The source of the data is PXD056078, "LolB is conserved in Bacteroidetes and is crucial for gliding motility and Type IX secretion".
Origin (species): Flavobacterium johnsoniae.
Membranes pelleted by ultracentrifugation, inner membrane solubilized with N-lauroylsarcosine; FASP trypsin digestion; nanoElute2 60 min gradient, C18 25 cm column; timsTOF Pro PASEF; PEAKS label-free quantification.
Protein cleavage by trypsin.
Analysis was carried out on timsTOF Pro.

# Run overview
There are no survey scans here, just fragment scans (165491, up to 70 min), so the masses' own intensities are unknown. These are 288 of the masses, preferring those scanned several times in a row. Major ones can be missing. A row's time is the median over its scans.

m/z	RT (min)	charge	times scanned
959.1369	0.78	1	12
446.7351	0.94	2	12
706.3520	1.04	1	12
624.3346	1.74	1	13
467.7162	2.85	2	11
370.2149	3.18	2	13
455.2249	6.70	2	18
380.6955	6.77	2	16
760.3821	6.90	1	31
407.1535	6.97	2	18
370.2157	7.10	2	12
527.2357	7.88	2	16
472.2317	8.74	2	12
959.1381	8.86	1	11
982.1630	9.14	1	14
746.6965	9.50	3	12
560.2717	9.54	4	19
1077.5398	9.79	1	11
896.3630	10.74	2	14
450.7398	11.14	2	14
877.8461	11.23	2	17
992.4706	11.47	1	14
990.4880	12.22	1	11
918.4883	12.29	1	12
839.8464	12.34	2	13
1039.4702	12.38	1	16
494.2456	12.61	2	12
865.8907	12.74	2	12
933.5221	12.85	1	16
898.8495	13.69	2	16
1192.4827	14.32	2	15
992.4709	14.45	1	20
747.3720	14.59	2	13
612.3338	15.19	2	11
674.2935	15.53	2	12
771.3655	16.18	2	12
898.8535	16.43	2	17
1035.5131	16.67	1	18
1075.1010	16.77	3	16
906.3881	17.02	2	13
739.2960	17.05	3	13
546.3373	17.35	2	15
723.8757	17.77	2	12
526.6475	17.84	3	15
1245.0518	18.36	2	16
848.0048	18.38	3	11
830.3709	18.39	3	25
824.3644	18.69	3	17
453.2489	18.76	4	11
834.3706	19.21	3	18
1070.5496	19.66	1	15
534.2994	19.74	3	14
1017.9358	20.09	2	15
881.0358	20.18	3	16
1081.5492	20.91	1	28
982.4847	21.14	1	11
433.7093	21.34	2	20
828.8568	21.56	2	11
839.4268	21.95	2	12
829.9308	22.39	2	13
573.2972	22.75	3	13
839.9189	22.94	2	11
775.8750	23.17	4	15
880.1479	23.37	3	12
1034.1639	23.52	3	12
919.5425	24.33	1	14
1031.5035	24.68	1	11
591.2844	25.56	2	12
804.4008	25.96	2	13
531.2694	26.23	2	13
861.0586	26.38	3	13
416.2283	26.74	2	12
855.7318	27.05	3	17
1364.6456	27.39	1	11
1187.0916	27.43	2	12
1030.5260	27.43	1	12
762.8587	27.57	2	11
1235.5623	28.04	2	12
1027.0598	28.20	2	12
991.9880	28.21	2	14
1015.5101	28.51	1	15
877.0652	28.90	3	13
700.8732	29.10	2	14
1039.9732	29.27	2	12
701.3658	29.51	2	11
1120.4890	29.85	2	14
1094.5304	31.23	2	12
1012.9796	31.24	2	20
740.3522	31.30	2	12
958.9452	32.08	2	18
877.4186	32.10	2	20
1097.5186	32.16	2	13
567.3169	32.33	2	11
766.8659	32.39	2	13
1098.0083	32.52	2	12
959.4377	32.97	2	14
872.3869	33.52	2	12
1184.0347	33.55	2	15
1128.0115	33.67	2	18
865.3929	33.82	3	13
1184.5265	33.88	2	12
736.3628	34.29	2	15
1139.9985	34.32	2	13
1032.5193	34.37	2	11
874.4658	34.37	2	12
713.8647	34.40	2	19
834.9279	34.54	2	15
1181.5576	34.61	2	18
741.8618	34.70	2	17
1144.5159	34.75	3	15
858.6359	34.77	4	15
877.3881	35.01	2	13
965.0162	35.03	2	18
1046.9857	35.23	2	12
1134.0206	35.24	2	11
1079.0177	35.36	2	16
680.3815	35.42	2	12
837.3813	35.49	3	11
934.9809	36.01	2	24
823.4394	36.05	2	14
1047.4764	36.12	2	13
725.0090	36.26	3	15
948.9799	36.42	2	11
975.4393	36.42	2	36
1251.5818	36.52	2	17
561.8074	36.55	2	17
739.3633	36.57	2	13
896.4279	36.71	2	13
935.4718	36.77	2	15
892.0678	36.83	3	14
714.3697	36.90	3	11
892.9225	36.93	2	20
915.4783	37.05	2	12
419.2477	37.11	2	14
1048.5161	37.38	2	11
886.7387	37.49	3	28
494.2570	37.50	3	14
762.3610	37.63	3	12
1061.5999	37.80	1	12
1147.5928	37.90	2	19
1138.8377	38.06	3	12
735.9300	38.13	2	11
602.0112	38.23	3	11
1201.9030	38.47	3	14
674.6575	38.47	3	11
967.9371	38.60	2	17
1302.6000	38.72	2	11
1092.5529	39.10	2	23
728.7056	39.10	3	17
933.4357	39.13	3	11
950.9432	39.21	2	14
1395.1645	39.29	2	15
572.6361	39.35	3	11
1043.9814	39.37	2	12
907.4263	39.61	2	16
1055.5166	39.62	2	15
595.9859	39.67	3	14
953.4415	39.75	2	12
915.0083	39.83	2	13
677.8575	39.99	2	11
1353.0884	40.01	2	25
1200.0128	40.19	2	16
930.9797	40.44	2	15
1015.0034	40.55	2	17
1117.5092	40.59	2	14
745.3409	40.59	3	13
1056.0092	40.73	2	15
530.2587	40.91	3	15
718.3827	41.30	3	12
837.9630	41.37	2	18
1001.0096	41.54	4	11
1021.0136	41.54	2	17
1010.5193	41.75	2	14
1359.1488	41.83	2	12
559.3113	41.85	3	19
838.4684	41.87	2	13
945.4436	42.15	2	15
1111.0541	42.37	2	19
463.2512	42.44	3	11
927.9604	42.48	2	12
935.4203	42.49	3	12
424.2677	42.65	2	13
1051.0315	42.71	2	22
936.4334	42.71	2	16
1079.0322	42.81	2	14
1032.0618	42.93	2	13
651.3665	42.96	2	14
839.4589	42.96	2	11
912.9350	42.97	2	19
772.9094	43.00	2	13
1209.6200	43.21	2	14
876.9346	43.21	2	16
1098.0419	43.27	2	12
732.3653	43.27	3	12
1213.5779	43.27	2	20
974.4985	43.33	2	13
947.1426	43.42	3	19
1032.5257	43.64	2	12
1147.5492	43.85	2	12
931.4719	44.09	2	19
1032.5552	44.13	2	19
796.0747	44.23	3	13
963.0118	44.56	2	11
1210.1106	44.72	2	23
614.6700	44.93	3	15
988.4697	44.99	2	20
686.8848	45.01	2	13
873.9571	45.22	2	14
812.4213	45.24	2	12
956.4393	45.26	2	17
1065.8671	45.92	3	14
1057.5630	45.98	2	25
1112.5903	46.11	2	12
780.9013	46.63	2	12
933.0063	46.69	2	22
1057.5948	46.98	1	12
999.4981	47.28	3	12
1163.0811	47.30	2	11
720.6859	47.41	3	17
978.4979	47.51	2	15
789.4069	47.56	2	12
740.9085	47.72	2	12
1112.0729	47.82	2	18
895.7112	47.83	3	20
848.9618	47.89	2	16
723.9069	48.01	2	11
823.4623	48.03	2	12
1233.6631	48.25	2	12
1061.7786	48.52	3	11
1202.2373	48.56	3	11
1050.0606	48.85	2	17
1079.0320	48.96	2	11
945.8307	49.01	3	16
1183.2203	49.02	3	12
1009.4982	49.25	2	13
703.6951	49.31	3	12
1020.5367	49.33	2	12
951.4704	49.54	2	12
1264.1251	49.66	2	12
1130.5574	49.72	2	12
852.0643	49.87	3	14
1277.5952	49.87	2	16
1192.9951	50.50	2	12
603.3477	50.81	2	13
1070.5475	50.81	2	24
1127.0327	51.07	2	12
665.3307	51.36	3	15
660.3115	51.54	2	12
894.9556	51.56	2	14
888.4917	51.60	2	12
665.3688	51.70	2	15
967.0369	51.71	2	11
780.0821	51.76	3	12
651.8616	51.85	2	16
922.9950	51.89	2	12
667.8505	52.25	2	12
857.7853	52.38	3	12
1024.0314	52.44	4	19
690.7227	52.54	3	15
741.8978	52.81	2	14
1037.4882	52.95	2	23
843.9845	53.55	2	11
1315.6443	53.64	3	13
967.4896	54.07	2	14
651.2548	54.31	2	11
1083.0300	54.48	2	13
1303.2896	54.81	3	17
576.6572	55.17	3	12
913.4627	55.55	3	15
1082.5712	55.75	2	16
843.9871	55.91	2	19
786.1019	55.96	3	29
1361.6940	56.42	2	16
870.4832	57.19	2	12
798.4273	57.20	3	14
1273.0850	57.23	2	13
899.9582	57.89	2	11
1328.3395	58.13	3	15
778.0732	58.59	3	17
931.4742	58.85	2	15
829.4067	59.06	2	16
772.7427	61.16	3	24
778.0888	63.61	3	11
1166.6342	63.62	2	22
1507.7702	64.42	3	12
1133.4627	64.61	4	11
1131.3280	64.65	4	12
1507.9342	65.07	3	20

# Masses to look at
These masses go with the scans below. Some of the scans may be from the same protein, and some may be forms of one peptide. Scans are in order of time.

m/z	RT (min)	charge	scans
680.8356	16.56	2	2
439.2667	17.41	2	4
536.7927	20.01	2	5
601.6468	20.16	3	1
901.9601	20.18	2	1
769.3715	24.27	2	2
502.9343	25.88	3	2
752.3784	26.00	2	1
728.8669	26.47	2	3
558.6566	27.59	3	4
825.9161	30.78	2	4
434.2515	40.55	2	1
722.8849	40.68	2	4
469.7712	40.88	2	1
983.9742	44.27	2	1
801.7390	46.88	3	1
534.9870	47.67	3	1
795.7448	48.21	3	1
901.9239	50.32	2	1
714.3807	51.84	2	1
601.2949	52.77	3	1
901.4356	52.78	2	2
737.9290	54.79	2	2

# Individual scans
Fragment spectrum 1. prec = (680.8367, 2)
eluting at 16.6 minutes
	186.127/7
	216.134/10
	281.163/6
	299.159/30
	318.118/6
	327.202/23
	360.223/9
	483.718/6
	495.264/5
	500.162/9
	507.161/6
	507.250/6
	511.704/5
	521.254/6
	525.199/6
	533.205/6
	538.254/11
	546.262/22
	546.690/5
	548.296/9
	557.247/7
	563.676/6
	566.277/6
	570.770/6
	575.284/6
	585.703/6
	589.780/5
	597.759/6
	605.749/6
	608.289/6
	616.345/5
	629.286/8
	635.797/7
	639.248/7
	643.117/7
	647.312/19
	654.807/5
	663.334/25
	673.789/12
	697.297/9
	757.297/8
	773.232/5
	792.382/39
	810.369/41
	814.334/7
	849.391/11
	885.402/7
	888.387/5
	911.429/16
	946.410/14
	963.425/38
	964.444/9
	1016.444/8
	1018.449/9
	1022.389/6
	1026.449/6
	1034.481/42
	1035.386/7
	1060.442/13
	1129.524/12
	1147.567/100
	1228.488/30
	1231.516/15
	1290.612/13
Peptide: NVIANGEDTSVNK
Estimated confidence: secure, 99%
Identified fragments: 186.127 a2; 327.202 b3; 360.223 y3; 495.264 b5-NH3; 548.296 y5; 663.334 y6; 792.382 y7; 849.391 y8; 946.410 y9-NH3; 963.425 y9; 1034.481 y10; 1147.567 y11

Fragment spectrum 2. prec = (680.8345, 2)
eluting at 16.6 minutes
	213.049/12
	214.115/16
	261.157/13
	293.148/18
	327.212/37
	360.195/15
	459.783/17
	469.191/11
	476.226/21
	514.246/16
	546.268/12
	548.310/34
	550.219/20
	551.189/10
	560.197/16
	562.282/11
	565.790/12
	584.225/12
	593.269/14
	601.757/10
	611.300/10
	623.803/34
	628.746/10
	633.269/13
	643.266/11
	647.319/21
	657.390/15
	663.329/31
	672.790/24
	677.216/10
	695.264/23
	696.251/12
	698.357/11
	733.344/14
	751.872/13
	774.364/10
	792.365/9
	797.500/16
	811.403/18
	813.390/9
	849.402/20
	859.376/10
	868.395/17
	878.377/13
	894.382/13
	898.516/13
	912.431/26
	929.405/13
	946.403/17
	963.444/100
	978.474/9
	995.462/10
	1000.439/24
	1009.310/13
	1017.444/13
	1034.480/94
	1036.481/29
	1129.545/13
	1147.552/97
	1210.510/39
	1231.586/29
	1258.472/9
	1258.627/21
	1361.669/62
Same precursor as scan 1 and at about the same time. Recurring here: scan 1's y6, y7, y8, y9, y10 and y11.
Peptide: NVIANGEDTSVNK
Estimated confidence: secure, 99%
Identified fragments: 214.115 b2; 261.157 y2; 548.310 y5; 663.329 y6; 698.357 b7; 774.364 y7-H2O; 792.365 y7; 849.402 y8; 946.403 y9-NH3; 963.444 y9; 1017.444 y10-NH3; 1034.480 y10; 1129.545 y11-H2O; 1147.552 y11

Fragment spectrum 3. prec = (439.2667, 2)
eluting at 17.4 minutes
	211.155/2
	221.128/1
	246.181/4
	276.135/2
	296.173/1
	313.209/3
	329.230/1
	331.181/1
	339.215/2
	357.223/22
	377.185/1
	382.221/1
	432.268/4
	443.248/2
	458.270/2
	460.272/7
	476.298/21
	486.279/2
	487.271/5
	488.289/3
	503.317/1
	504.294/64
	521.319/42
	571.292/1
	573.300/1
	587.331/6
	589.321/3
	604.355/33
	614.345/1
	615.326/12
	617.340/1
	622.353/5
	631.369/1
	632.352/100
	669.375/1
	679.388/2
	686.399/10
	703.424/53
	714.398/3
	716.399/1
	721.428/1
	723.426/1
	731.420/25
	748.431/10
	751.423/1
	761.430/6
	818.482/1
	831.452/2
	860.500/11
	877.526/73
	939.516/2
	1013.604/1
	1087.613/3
Peptide: RVTFQVK
Estimated confidence: secure, 99%
Identified fragments: 246.181 y2; 276.135 internal FQ; 329.230 a3; 339.215 b3-H2O; 357.223 b3; 377.185 internal TFQ; 476.298 a4; 486.279 b4-H2O; 487.271 b4-NH3; 504.294 b4; 604.355 a5; 614.345 b5-H2O; 615.326 b5-NH3; 622.353 y5; 632.352 b5; 703.424 y6-H2O; 714.398 b6-NH3; 721.428 y6; 731.420 b6; 877.526 p

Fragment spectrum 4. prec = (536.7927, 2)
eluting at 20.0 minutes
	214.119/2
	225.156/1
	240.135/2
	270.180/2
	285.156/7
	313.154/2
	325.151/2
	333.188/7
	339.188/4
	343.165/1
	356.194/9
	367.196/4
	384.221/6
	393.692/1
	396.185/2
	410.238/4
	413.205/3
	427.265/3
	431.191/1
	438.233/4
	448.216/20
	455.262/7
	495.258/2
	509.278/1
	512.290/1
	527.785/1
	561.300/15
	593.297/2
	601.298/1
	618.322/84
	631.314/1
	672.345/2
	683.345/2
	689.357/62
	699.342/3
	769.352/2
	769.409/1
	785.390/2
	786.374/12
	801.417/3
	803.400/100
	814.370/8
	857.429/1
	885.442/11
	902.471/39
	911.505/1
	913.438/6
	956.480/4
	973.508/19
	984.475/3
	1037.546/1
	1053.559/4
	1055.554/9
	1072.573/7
Peptide: VAVNAGIDASR
Estimated confidence: secure, 99%
Identified fragments: 214.119 internal VN; 270.180 b3; 285.156 internal AVN; 333.188 y3; 356.194 internal AVNA; 367.196 b4-NH3; 384.221 b4; 393.692 y8-NH3 2+; 427.265 a5; 431.191 y4-NH3; 438.233 b5-NH3; 448.216 y4; 455.262 b5; 495.258 b6-NH3; 527.785 p-H2O 2+; 561.300 y5; 601.298 y6-NH3; 618.322 y6; 689.357 y7; 785.390 y8-H2O; 786.374 y8-NH3; 803.400 y8; 885.442 y9-NH3; 902.471 y9; 956.480 y10-NH3; 973.508 y10; 1072.573 p

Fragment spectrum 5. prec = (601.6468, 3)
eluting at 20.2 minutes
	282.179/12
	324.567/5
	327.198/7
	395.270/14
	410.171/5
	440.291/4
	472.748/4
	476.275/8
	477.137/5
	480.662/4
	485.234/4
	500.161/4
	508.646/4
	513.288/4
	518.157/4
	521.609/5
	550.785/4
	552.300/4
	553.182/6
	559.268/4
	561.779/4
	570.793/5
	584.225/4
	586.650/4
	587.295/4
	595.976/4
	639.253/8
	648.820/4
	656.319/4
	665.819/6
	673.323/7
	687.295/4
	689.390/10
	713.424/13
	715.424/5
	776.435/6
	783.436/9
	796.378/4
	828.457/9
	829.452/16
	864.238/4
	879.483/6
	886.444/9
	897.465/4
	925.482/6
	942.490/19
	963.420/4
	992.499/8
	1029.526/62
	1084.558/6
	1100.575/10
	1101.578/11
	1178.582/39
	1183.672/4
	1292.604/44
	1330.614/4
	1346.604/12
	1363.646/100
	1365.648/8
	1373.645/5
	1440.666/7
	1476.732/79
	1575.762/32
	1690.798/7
Peptide: LNVIANGEDTSVNKNSK
Estimated confidence: secure, 99%
Identified fragments: 327.198 b3; 440.291 b4; 476.275 y4; 595.976 p-NH3 3+; 673.323 y13-H2O 2+; 689.390 y6; 776.435 y7; 992.499 y9; 1178.582 y11; 1292.604 y12; 1346.604 y13-NH3; 1363.646 y13; 1476.732 y14

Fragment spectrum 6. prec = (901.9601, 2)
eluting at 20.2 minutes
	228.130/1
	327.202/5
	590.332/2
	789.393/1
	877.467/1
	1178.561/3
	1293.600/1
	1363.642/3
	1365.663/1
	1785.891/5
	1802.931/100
The same neutral mass as scan 5, at another charge and at about the same time. The peaks in common include scan 5's b3, y11 and y13.
Peptide: LNVIANGEDTSVNKNSK
Estimated confidence: probable, 90%
Identified fragments: 228.130 b2; 327.202 b3; 590.332 y5; 877.467 y8; 1178.561 y11; 1363.642 y13; 1802.931 p

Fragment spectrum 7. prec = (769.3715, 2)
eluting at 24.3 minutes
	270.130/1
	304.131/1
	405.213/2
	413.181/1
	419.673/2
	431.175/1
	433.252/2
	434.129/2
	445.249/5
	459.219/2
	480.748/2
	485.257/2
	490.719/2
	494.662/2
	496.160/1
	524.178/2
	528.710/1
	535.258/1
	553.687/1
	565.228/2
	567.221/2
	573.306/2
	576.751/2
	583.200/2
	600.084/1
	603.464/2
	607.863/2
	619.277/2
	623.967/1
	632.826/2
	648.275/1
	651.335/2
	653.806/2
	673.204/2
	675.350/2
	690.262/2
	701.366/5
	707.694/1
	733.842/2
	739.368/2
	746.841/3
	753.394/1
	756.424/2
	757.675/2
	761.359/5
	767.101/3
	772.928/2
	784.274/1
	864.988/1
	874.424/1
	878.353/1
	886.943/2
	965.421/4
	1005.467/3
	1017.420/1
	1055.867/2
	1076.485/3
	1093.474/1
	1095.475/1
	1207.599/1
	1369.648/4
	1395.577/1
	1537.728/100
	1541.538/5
Peptide: APYLQQATMESNGK
Estimated confidence: favoured, 65%
Identified fragments: 405.213 y4; 445.249 b4; 573.306 b5; 648.275 y6-NH3; 701.366 b6; 733.842 y13 2+; 965.421 y9; 1076.485 y10-NH3; 1093.474 y10; 1369.648 y12

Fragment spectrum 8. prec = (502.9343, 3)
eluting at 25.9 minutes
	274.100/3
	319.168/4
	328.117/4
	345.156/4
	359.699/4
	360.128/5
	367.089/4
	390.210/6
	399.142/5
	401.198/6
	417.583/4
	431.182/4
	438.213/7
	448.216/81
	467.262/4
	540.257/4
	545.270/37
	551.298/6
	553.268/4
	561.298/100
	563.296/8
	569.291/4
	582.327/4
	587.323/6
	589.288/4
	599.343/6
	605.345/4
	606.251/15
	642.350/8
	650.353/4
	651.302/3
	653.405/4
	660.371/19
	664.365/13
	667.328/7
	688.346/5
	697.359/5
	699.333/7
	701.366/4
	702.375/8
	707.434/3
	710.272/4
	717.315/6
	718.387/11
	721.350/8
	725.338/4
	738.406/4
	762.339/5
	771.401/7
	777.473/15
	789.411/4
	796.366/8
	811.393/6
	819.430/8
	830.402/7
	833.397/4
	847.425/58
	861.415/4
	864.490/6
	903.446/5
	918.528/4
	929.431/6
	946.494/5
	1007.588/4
Peptide: IKNFTNEVISGER
Estimated confidence: secure, 99%
Identified fragments: 359.699 b6 2+; 431.182 y4-NH3; 448.216 y4; 561.298 y5; 587.323 b5-NH3; 642.350 y6-H2O; 660.371 y6; 688.346 y12-H2O 2+; 697.359 y12 2+; 701.366 b6-NH3; 718.387 b6; 771.401 y7-H2O; 789.411 y7; 819.430 a7; 830.402 b7-NH3; 847.425 b7; 903.446 y8; 946.494 b8

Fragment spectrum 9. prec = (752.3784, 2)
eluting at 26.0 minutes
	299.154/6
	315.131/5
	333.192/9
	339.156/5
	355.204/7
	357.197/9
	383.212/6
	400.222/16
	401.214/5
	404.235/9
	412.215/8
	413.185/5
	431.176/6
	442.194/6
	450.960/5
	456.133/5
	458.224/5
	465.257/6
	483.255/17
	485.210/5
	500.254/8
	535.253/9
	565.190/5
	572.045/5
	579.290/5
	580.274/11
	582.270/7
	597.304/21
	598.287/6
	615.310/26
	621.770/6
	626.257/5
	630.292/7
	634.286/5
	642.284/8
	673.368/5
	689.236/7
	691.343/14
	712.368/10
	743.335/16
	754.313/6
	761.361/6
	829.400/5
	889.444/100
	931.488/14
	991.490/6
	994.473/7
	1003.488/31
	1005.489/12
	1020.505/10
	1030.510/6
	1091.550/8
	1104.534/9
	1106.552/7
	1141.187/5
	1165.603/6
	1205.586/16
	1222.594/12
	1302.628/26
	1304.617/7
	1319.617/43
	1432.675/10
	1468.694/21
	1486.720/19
Peptide: ALNTTNPTGTEAWK
Estimated confidence: secure, 99%
Identified fragments: 333.192 y2; 400.222 b4; 404.235 y3; 483.255 b5-H2O; 597.304 b6-H2O; 598.287 b6-NH3; 615.310 b6; 691.343 y6; 712.368 b7; 889.444 y8; 1003.488 y9; 1104.534 y10; 1205.586 y11; 1319.617 y12

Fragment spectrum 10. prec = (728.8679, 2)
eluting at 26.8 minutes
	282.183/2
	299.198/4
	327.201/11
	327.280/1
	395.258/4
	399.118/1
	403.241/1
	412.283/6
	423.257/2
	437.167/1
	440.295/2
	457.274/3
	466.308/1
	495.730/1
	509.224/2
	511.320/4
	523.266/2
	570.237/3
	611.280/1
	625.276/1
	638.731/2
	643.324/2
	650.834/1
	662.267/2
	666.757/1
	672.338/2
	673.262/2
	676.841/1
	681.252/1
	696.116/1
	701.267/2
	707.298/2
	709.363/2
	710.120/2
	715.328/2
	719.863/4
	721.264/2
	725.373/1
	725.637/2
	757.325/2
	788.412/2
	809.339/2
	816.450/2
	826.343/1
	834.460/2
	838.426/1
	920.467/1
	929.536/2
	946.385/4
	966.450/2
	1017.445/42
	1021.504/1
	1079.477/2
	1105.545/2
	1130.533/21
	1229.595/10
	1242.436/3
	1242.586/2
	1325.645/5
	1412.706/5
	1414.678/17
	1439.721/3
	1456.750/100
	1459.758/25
Peptide: LNVIANGEDTSVN[Ammonia-loss]K
Estimated confidence: outside chance, 20%
Lower-ranked matches: LNVIAN[Ammonia-loss]GEDTSVNK (outside chance, 10%)
The site of the modification is ambiguous.
Identified fragments under the best match: 327.201 b3; 423.257 b4-NH3; 440.295 b4; 509.224 y10 2+; 511.320 b5; 672.338 y13 2+; 719.863 p-H2O 2+; 757.325 y7-H2O; 1017.445 y10; 1130.533 y11; 1229.595 y12; 1325.645 y13-H2O

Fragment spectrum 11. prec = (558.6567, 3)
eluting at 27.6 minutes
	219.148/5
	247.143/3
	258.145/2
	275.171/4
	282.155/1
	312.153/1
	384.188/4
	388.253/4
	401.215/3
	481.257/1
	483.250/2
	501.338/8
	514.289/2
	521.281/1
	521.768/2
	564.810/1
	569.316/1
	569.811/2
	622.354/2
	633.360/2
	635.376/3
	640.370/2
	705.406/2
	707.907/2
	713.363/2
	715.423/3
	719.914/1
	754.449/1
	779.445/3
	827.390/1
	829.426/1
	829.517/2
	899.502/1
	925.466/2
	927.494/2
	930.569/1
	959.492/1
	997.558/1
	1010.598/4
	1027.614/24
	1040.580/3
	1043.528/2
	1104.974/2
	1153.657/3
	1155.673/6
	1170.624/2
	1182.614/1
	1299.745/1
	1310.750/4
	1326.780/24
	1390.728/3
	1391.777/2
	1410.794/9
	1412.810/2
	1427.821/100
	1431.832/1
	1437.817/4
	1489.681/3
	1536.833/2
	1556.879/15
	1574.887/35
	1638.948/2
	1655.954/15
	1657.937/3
Peptide: VFTGNKPTNTILIQK
Estimated confidence: secure, 99%
Identified fragments: 219.148 a2; 247.143 b2; 258.145 y2-NH3; 275.171 y2; 388.253 y3; 401.215 internal TGNK; 501.338 y4; 521.768 b10-H2O 2+; 635.376 y11 2+; 640.370 internal PTNTIL; 705.406 y13-H2O 2+; 779.445 y14-NH3 2+; 829.517 y7; 930.569 y8; 959.492 b9; 1010.598 y9-NH3; 1027.614 y9; 1043.528 b10-NH3; 1326.780 y12; 1410.794 y13-NH3; 1427.821 y13; 1556.879 y14-H2O; 1574.887 y14

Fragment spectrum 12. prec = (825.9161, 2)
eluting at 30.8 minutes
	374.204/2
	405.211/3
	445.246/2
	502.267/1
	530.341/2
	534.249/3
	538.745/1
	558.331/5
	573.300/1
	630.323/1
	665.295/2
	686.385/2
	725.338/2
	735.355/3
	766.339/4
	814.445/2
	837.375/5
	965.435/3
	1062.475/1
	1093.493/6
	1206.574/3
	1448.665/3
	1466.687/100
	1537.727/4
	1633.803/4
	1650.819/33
Peptide: LAPYLQQATMESNGK
Estimated confidence: secure, 99%
Identified fragments: 374.204 internal PYL; 405.211 y4; 445.246 b4; 502.267 internal PYLQ; 534.249 y5; 538.745 y10-NH3 2+; 558.331 b5; 630.323 internal PYLQQ; 665.295 y6; 686.385 b6; 725.338 y13-NH3 2+; 766.339 y7; 814.445 b7; 837.375 y8; 965.435 y9; 1093.493 y10; 1206.574 y11; 1448.665 y13-H2O; 1466.687 y13; 1537.727 y14; 1650.819 p

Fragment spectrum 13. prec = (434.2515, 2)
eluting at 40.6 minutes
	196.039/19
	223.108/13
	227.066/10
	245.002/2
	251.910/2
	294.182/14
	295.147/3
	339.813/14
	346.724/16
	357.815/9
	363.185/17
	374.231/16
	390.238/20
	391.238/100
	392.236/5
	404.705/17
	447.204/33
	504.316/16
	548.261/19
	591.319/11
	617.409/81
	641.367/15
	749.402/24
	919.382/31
Peptide: SYLLPFK
Estimated confidence: secure, 98%
Identified fragments: 223.108 a2; 294.182 y2; 390.238 internal YLL; 391.238 y3; 504.316 y4; 617.409 y5

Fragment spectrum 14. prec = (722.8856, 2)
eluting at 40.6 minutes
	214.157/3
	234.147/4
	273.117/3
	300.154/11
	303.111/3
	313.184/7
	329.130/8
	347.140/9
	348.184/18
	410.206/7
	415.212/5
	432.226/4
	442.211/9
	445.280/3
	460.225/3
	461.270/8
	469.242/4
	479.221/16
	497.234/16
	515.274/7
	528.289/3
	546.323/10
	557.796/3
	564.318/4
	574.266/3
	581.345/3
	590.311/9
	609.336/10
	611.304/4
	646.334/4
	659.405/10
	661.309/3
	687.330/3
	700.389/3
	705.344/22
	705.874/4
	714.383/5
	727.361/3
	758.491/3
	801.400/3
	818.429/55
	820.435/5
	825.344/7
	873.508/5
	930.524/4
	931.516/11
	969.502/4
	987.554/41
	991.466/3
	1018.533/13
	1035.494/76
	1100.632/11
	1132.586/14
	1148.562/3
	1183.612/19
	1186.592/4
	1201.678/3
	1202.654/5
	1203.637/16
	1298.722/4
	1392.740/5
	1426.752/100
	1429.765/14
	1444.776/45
Peptide: QLANSILDEINSK
Estimated confidence: secure, 99%
Identified fragments: 214.157 a2; 234.147 y2; 313.184 b3; 348.184 y3; 410.206 b4-NH3; 461.270 y4; 497.234 b5-NH3; 557.796 y10-H2O 2+; 590.311 y5; 609.336 b6-H2O; 687.330 y6-H2O; 705.344 y6; 714.383 p-NH3 2+; 801.400 y7-NH3; 818.429 y7; 931.516 y8; 1018.533 y9; 1132.586 y10; 1186.592 y11-NH3; 1203.637 y11
Probably co-isolated: MNTIGGDVLTAINK/2 at m/z 723.88, with 347.140 b3; 445.280 y4; 460.225 b4; 546.323 y5; 574.266 b6; 659.405 y6; 873.508 y8; 930.524 y9; 987.554 y10; 1100.632 y11; 1201.678 y12

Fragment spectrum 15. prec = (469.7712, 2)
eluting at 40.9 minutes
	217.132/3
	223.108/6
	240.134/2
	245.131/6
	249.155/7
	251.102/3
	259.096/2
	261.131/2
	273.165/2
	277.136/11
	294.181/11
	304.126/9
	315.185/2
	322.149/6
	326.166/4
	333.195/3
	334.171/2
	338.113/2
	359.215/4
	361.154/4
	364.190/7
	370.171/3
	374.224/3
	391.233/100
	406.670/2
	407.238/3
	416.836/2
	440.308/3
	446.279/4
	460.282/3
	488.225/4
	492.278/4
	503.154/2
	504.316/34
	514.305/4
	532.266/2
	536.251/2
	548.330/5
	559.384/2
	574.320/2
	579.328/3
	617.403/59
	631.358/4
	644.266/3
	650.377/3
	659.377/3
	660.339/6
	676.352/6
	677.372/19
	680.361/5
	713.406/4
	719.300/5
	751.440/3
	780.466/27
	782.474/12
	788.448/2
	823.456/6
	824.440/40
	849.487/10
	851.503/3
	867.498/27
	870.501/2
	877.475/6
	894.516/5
Against scan 13, the neutral mass is about 71.04 Da heavier. Shared peaks include that scan's y2, y3, y4 and y5.
Peptide: ASYLLPFK
Estimated confidence: secure, 99%
Identified fragments: 223.108 internal SY-CO; 251.102 internal SY; 294.181 y2; 304.126 b3-H2O; 391.233 y3; 504.316 y4; 617.403 y5; 780.466 y6; 849.487 y7-H2O; 867.498 y7

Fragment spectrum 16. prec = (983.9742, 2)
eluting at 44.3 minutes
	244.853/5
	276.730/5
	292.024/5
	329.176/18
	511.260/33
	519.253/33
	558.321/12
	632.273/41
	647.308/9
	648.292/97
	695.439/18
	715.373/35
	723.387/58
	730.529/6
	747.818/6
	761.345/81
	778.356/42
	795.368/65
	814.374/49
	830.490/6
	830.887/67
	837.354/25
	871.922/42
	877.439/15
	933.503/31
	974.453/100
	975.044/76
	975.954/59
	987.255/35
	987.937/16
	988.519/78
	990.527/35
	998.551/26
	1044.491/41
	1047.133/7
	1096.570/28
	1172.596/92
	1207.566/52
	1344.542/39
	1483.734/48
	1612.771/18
Peptide: DAVAQYFGGALINQTENR
Estimated confidence: probable, 90%
Identified fragments: 519.253 y4; 647.308 y5; 648.292 b6; 761.345 y6; 778.356 b7-NH3; 795.368 b7; 1172.596 y11

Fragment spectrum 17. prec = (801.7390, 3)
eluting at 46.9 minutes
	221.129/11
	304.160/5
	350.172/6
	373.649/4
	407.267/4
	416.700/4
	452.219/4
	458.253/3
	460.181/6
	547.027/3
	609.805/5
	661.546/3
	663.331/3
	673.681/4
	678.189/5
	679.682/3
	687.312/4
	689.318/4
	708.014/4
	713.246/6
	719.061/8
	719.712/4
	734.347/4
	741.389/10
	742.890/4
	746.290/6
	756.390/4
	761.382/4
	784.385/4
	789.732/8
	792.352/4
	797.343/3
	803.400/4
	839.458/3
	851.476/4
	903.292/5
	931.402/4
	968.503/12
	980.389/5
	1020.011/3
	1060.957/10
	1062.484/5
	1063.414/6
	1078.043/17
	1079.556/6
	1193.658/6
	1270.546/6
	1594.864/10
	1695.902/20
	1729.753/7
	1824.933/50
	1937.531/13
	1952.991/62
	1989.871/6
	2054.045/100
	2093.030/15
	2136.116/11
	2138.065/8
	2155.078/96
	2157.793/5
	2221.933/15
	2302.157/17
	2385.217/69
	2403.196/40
Peptide: TFTTQETLSNSETIKEWFLK
Estimated confidence: secure, 99%
Identified fragments: 221.129 a2; 350.172 b3; 407.267 y3; 741.389 y12 2+; 792.352 b7-NH3; 839.458 y14-H2O 2+; 968.503 y16-NH3 2+; 1078.043 y18 2+; 1193.658 y9; 1594.864 y13; 1695.902 y14; 1824.933 y15; 1952.991 y16; 2054.045 y17; 2138.065 y18-NH3; 2155.078 y18; 2302.157 y19; 2403.196 p

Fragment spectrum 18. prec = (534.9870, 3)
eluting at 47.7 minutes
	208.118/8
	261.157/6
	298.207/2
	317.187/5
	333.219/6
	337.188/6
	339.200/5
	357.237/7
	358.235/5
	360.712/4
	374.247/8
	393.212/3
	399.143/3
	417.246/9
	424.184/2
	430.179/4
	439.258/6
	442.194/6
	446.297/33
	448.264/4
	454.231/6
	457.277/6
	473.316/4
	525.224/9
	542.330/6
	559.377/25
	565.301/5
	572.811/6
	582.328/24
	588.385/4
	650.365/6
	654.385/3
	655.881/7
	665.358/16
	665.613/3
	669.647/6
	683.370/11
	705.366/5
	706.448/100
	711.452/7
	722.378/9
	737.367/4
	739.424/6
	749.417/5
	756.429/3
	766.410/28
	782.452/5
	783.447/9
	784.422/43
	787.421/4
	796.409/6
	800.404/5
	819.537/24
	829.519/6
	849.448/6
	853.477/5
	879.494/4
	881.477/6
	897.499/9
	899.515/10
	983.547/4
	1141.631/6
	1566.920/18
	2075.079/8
Peptide: KLNPETTLFLIVSK
Estimated confidence: secure, 99%
Identified fragments: 261.157 internal LF; 333.219 y3; 339.200 b3-NH3; 442.194 internal NPET; 446.297 y4; 454.231 internal LNPE; 559.377 y5; 565.301 b5-NH3; 582.328 b5; 665.358 b6-H2O; 683.370 b6; 706.448 y6; 756.429 a7; 766.410 b7-H2O; 784.422 b7; 819.537 y7; 879.494 b8-H2O; 897.499 b8

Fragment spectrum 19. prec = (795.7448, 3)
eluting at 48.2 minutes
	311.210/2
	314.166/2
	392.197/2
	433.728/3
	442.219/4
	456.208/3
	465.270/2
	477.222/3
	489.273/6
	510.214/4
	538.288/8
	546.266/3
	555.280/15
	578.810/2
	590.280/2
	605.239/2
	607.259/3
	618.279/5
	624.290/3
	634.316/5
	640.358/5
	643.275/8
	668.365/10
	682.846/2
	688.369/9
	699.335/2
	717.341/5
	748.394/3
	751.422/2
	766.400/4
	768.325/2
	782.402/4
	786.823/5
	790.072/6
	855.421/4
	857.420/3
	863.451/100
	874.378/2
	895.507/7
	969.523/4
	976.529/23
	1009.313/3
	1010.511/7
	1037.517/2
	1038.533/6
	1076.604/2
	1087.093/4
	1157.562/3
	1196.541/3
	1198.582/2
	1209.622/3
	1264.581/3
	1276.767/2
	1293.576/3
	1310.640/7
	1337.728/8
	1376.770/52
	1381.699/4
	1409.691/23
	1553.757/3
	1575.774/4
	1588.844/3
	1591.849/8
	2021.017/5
Peptide: APESAVINIDGENVIPEVYEVK
Estimated confidence: probable, 90%
Identified fragments: 456.208 b5; 538.288 y4; 555.280 b6; 618.279 internal PEVYE; 668.365 b7; 688.369 y12 2+; 717.341 internal PEVYEV; 748.394 y6-H2O; 766.400 y6; 782.402 b8; 790.072 p-NH3 3+; 863.451 y7; 976.529 y8; 1010.511 b10; 1293.576 b13-NH3; 1310.640 b13; 1381.699 a14; 1409.691 b14

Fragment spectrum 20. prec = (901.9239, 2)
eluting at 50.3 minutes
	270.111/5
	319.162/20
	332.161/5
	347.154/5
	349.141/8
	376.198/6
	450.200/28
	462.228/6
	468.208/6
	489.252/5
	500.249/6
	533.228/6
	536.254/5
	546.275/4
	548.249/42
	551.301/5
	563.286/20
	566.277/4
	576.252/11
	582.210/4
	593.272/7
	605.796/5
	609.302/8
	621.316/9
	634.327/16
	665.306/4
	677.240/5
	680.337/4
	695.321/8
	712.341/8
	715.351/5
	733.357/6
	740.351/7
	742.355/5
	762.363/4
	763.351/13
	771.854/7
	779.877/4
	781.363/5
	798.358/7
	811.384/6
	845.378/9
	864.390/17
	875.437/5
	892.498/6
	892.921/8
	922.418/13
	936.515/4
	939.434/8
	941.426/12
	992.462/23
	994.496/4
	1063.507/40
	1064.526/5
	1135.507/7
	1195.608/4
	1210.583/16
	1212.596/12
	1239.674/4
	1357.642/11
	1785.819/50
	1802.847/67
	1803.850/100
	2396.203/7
Peptide: LMSNFFAQTEALMN[Deamidated]GK
Estimated confidence: probable, 95%
Identified fragments: 319.162 y3; 332.161 b3; 450.200 y4; 563.286 y5; 576.252 b5-NH3; 593.272 b5; 605.796 y11 2+; 634.327 y6; 740.351 b6; 763.351 y7; 779.877 y14 2+; 811.384 b7; 845.378 y15 2+; 892.921 p-H2O 2+; 922.418 b8-NH3; 939.434 b8; 992.462 y9; 1063.507 y10; 1210.583 y11; 1357.642 y12; 1802.847 p; 1803.850 p iso1

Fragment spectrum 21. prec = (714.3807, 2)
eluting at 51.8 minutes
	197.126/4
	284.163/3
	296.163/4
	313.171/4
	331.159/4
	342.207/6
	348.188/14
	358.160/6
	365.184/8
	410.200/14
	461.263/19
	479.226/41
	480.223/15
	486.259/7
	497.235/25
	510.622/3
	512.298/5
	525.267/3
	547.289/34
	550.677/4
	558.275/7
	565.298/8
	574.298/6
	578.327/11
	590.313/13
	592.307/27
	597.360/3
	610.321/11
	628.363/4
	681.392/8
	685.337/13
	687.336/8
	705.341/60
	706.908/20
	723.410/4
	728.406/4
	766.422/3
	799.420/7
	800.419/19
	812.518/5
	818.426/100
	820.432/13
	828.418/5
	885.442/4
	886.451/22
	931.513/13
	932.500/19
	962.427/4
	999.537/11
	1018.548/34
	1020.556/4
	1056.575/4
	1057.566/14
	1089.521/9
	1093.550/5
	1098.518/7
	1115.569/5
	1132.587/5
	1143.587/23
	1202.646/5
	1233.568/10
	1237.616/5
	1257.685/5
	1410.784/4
Against scan 14, the neutral mass is about 17.01 Da lighter. Recurring here: that scan's y3, y4, y5, y6, y7, y8, y9 and y10.
Peptide: [Gln->pyro-Glu]-QLANSILDEINSK
Estimated confidence: probable, 90%
Identified fragments: 197.126 a2; 296.163 b3; 331.159 y3-NH3; 348.188 y3; 358.160 internal LDE; 410.200 b4; 461.263 y4; 479.226 b5-H2O; 497.235 b5; 558.275 y10-NH3 2+; 590.313 y5; 592.307 b6-H2O; 610.321 b6; 687.336 y6-H2O; 705.341 y6; 723.410 b7; 800.419 y7-H2O; 818.426 y7; 820.432 b8-H2O; 931.513 y8; 1018.548 y9; 1115.569 y10-NH3; 1132.587 y10

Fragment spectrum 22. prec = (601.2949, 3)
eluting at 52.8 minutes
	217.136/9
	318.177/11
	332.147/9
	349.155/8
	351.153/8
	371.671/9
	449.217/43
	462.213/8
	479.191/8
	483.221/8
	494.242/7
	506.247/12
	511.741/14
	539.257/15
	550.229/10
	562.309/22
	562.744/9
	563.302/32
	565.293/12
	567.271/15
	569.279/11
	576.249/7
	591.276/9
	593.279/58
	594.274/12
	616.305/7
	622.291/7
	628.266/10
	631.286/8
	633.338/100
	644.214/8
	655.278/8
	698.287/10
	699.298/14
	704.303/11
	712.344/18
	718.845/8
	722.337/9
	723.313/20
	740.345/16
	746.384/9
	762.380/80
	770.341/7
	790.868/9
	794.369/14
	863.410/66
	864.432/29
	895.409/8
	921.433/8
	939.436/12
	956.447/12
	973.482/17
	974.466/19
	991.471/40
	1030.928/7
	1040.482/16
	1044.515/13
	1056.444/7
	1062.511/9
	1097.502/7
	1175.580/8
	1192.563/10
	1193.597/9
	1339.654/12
Against scan 20, the neutral mass is about 0.97 Da lighter. Shared peaks include that scan's b5, b6 and b8. Moved by the same mass: that scan's y5 to 562.309, y7 to 762.380, y9 to 991.471.
Peptide: LMSNFFAQTEALMNGK
Estimated confidence: secure, 99%
Identified fragments: 217.136 a2; 318.177 y3; 449.217 y4; 494.242 internal FFAQ; 562.309 y5; 576.249 b5-NH3; 593.279 b5; 616.305 y6-NH3; 633.338 y6; 712.344 a6; 722.337 b6-H2O; 723.313 b6-NH3; 740.345 b6; 762.380 y7; 794.369 b7-NH3; 921.433 b8-H2O; 939.436 b8; 973.482 y9-H2O; 974.466 y9-NH3; 991.471 y9; 1040.482 b9; 1044.515 y10-H2O; 1062.511 y10; 1192.563 y11-NH3; 1339.654 y12-NH3

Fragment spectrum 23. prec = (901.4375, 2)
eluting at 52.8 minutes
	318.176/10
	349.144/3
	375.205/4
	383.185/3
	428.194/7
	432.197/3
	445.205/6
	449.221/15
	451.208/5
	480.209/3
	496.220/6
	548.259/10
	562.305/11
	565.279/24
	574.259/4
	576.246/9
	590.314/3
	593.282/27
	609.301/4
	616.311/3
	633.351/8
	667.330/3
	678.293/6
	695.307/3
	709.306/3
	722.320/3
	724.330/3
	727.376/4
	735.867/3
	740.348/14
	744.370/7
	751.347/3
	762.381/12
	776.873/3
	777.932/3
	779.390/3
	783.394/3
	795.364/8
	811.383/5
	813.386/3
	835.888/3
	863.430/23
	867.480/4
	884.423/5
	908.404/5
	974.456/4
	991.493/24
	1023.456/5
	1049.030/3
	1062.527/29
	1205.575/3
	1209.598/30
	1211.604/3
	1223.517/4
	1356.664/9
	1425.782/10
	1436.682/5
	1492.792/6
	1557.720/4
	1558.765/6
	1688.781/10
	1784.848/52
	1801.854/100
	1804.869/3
Same neutral mass as scan 22, at another charge and at about the same time. The peaks in common include scan 22's b6, y3, y4, y5, y6, y7, y9 and y10.
Peptide: LMSNFFAQTEALMNGK
Estimated confidence: secure, 99%
Identified fragments: 318.176 y3; 428.194 b4-H2O; 432.197 y4-NH3; 449.221 y4; 496.220 internal SNFF; 562.305 y5; 565.279 a5; 576.246 b5-NH3; 593.282 b5; 616.311 y6-NH3; 633.351 y6; 735.867 y13 2+; 740.348 b6; 744.370 y7-H2O; 762.381 y7; 783.394 a7; 811.383 b7; 835.888 y15-H2O 2+; 863.430 y8; 974.456 y9-NH3; 991.493 y9; 1023.456 b9-NH3; 1062.527 y10; 1209.598 y11; 1356.664 y12; 1557.720 y14; 1688.781 y15

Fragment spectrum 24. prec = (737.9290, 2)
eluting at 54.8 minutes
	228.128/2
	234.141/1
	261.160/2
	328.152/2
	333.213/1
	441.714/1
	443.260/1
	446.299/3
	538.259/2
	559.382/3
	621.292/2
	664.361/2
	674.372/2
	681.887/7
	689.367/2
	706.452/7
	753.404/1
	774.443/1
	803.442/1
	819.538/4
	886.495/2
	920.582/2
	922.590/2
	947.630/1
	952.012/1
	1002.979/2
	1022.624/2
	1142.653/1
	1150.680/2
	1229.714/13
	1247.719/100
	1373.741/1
Compared with scan 18, this peptide measures about 128.10 Da lighter. Recurring here: scan 18's y3, y4, y5, y6 and y7.
Peptide: LNPETTLFLIVSK
Estimated confidence: secure, 99%
Identified fragments: 234.141 y2; 261.160 internal LF; 328.152 internal PET; 333.213 y3; 446.299 y4; 538.259 b5-NH3; 559.382 y5; 706.452 y6; 819.538 y7; 920.582 y8; 1142.653 b10; 1150.680 y10; 1229.714 y11-H2O; 1247.719 y11

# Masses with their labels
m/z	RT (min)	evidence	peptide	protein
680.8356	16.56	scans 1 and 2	NVIANGEDTSVNK	OmpA-OmpF porin, OOP family (A0A1M6V170)
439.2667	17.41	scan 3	RVTFQVK	OmpA-OmpF porin, OOP family (A0A1M6V170)
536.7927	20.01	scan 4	VAVNAGIDASR	OmpA-OmpF porin, OOP family (A0A1M6V170)
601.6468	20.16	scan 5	LNVIANGEDTSVNKNSK	OmpA-OmpF porin, OOP family (A0A1M6V170)
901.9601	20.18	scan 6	LNVIANGEDTSVNKNSK	OmpA-OmpF porin, OOP family (A0A1M6V170)
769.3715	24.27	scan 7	APYLQQATMESNGK (uncertain)	pgi, if the peptide is right
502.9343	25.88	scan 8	IKNFTNEVISGER	pgi
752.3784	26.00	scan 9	ALNTTNPTGTEAWK	pgi
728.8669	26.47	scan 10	LNVIANGEDTSVN[Ammonia-loss]K (only a guess)	OmpA-OmpF porin, OOP family (A0A1M6V170), if the peptide is right
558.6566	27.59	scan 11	VFTGNKPTNTILIQK	pgi
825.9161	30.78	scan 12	LAPYLQQATMESNGK	pgi
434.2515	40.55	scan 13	SYLLPFK	pgi
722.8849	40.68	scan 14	QLANSILDEINSK	pgi
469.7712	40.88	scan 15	ASYLLPFK	pgi
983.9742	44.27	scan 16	DAVAQYFGGALINQTENR	pgi
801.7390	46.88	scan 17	TFTTQETLSNSETIKEWFLK	pgi
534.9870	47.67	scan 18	KLNPETTLFLIVSK	pgi
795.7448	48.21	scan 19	APESAVINIDGENVIPEVYEVK	pgi
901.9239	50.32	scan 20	LMSNFFAQTEALMN[Deamidated]GK	pgi
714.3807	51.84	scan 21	[Gln->pyro-Glu]-QLANSILDEINSK	pgi
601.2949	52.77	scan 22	LMSNFFAQTEALMNGK	pgi
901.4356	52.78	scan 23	LMSNFFAQTEALMNGK	pgi
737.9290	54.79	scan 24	LNPETTLFLIVSK	pgi

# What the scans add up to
- Scans 1, 2, 3, 4, 5 and 6: 4 peptides of OmpA-OmpF porin, OOP family (SAMN05444388_104169, A0A1M6V170). These scans cover residues 379-406 and 414-420 of its 420 residues. Scan 10 may belong here too.
- Scans 8, 9, 11, 12, 13, 14, 15, 16, 17, 18, 19, 20, 21, 22, 23 and 24: 13 peptides of Glucose-6-phosphate isomerase (pgi, A5FLZ7). These scans cover residues 2-15, 78-95, 104-125, 128-140, 196-229, 345-359, 420-435, 454-476 and 515-527 of its 547 residues. Scan 7 may belong here too.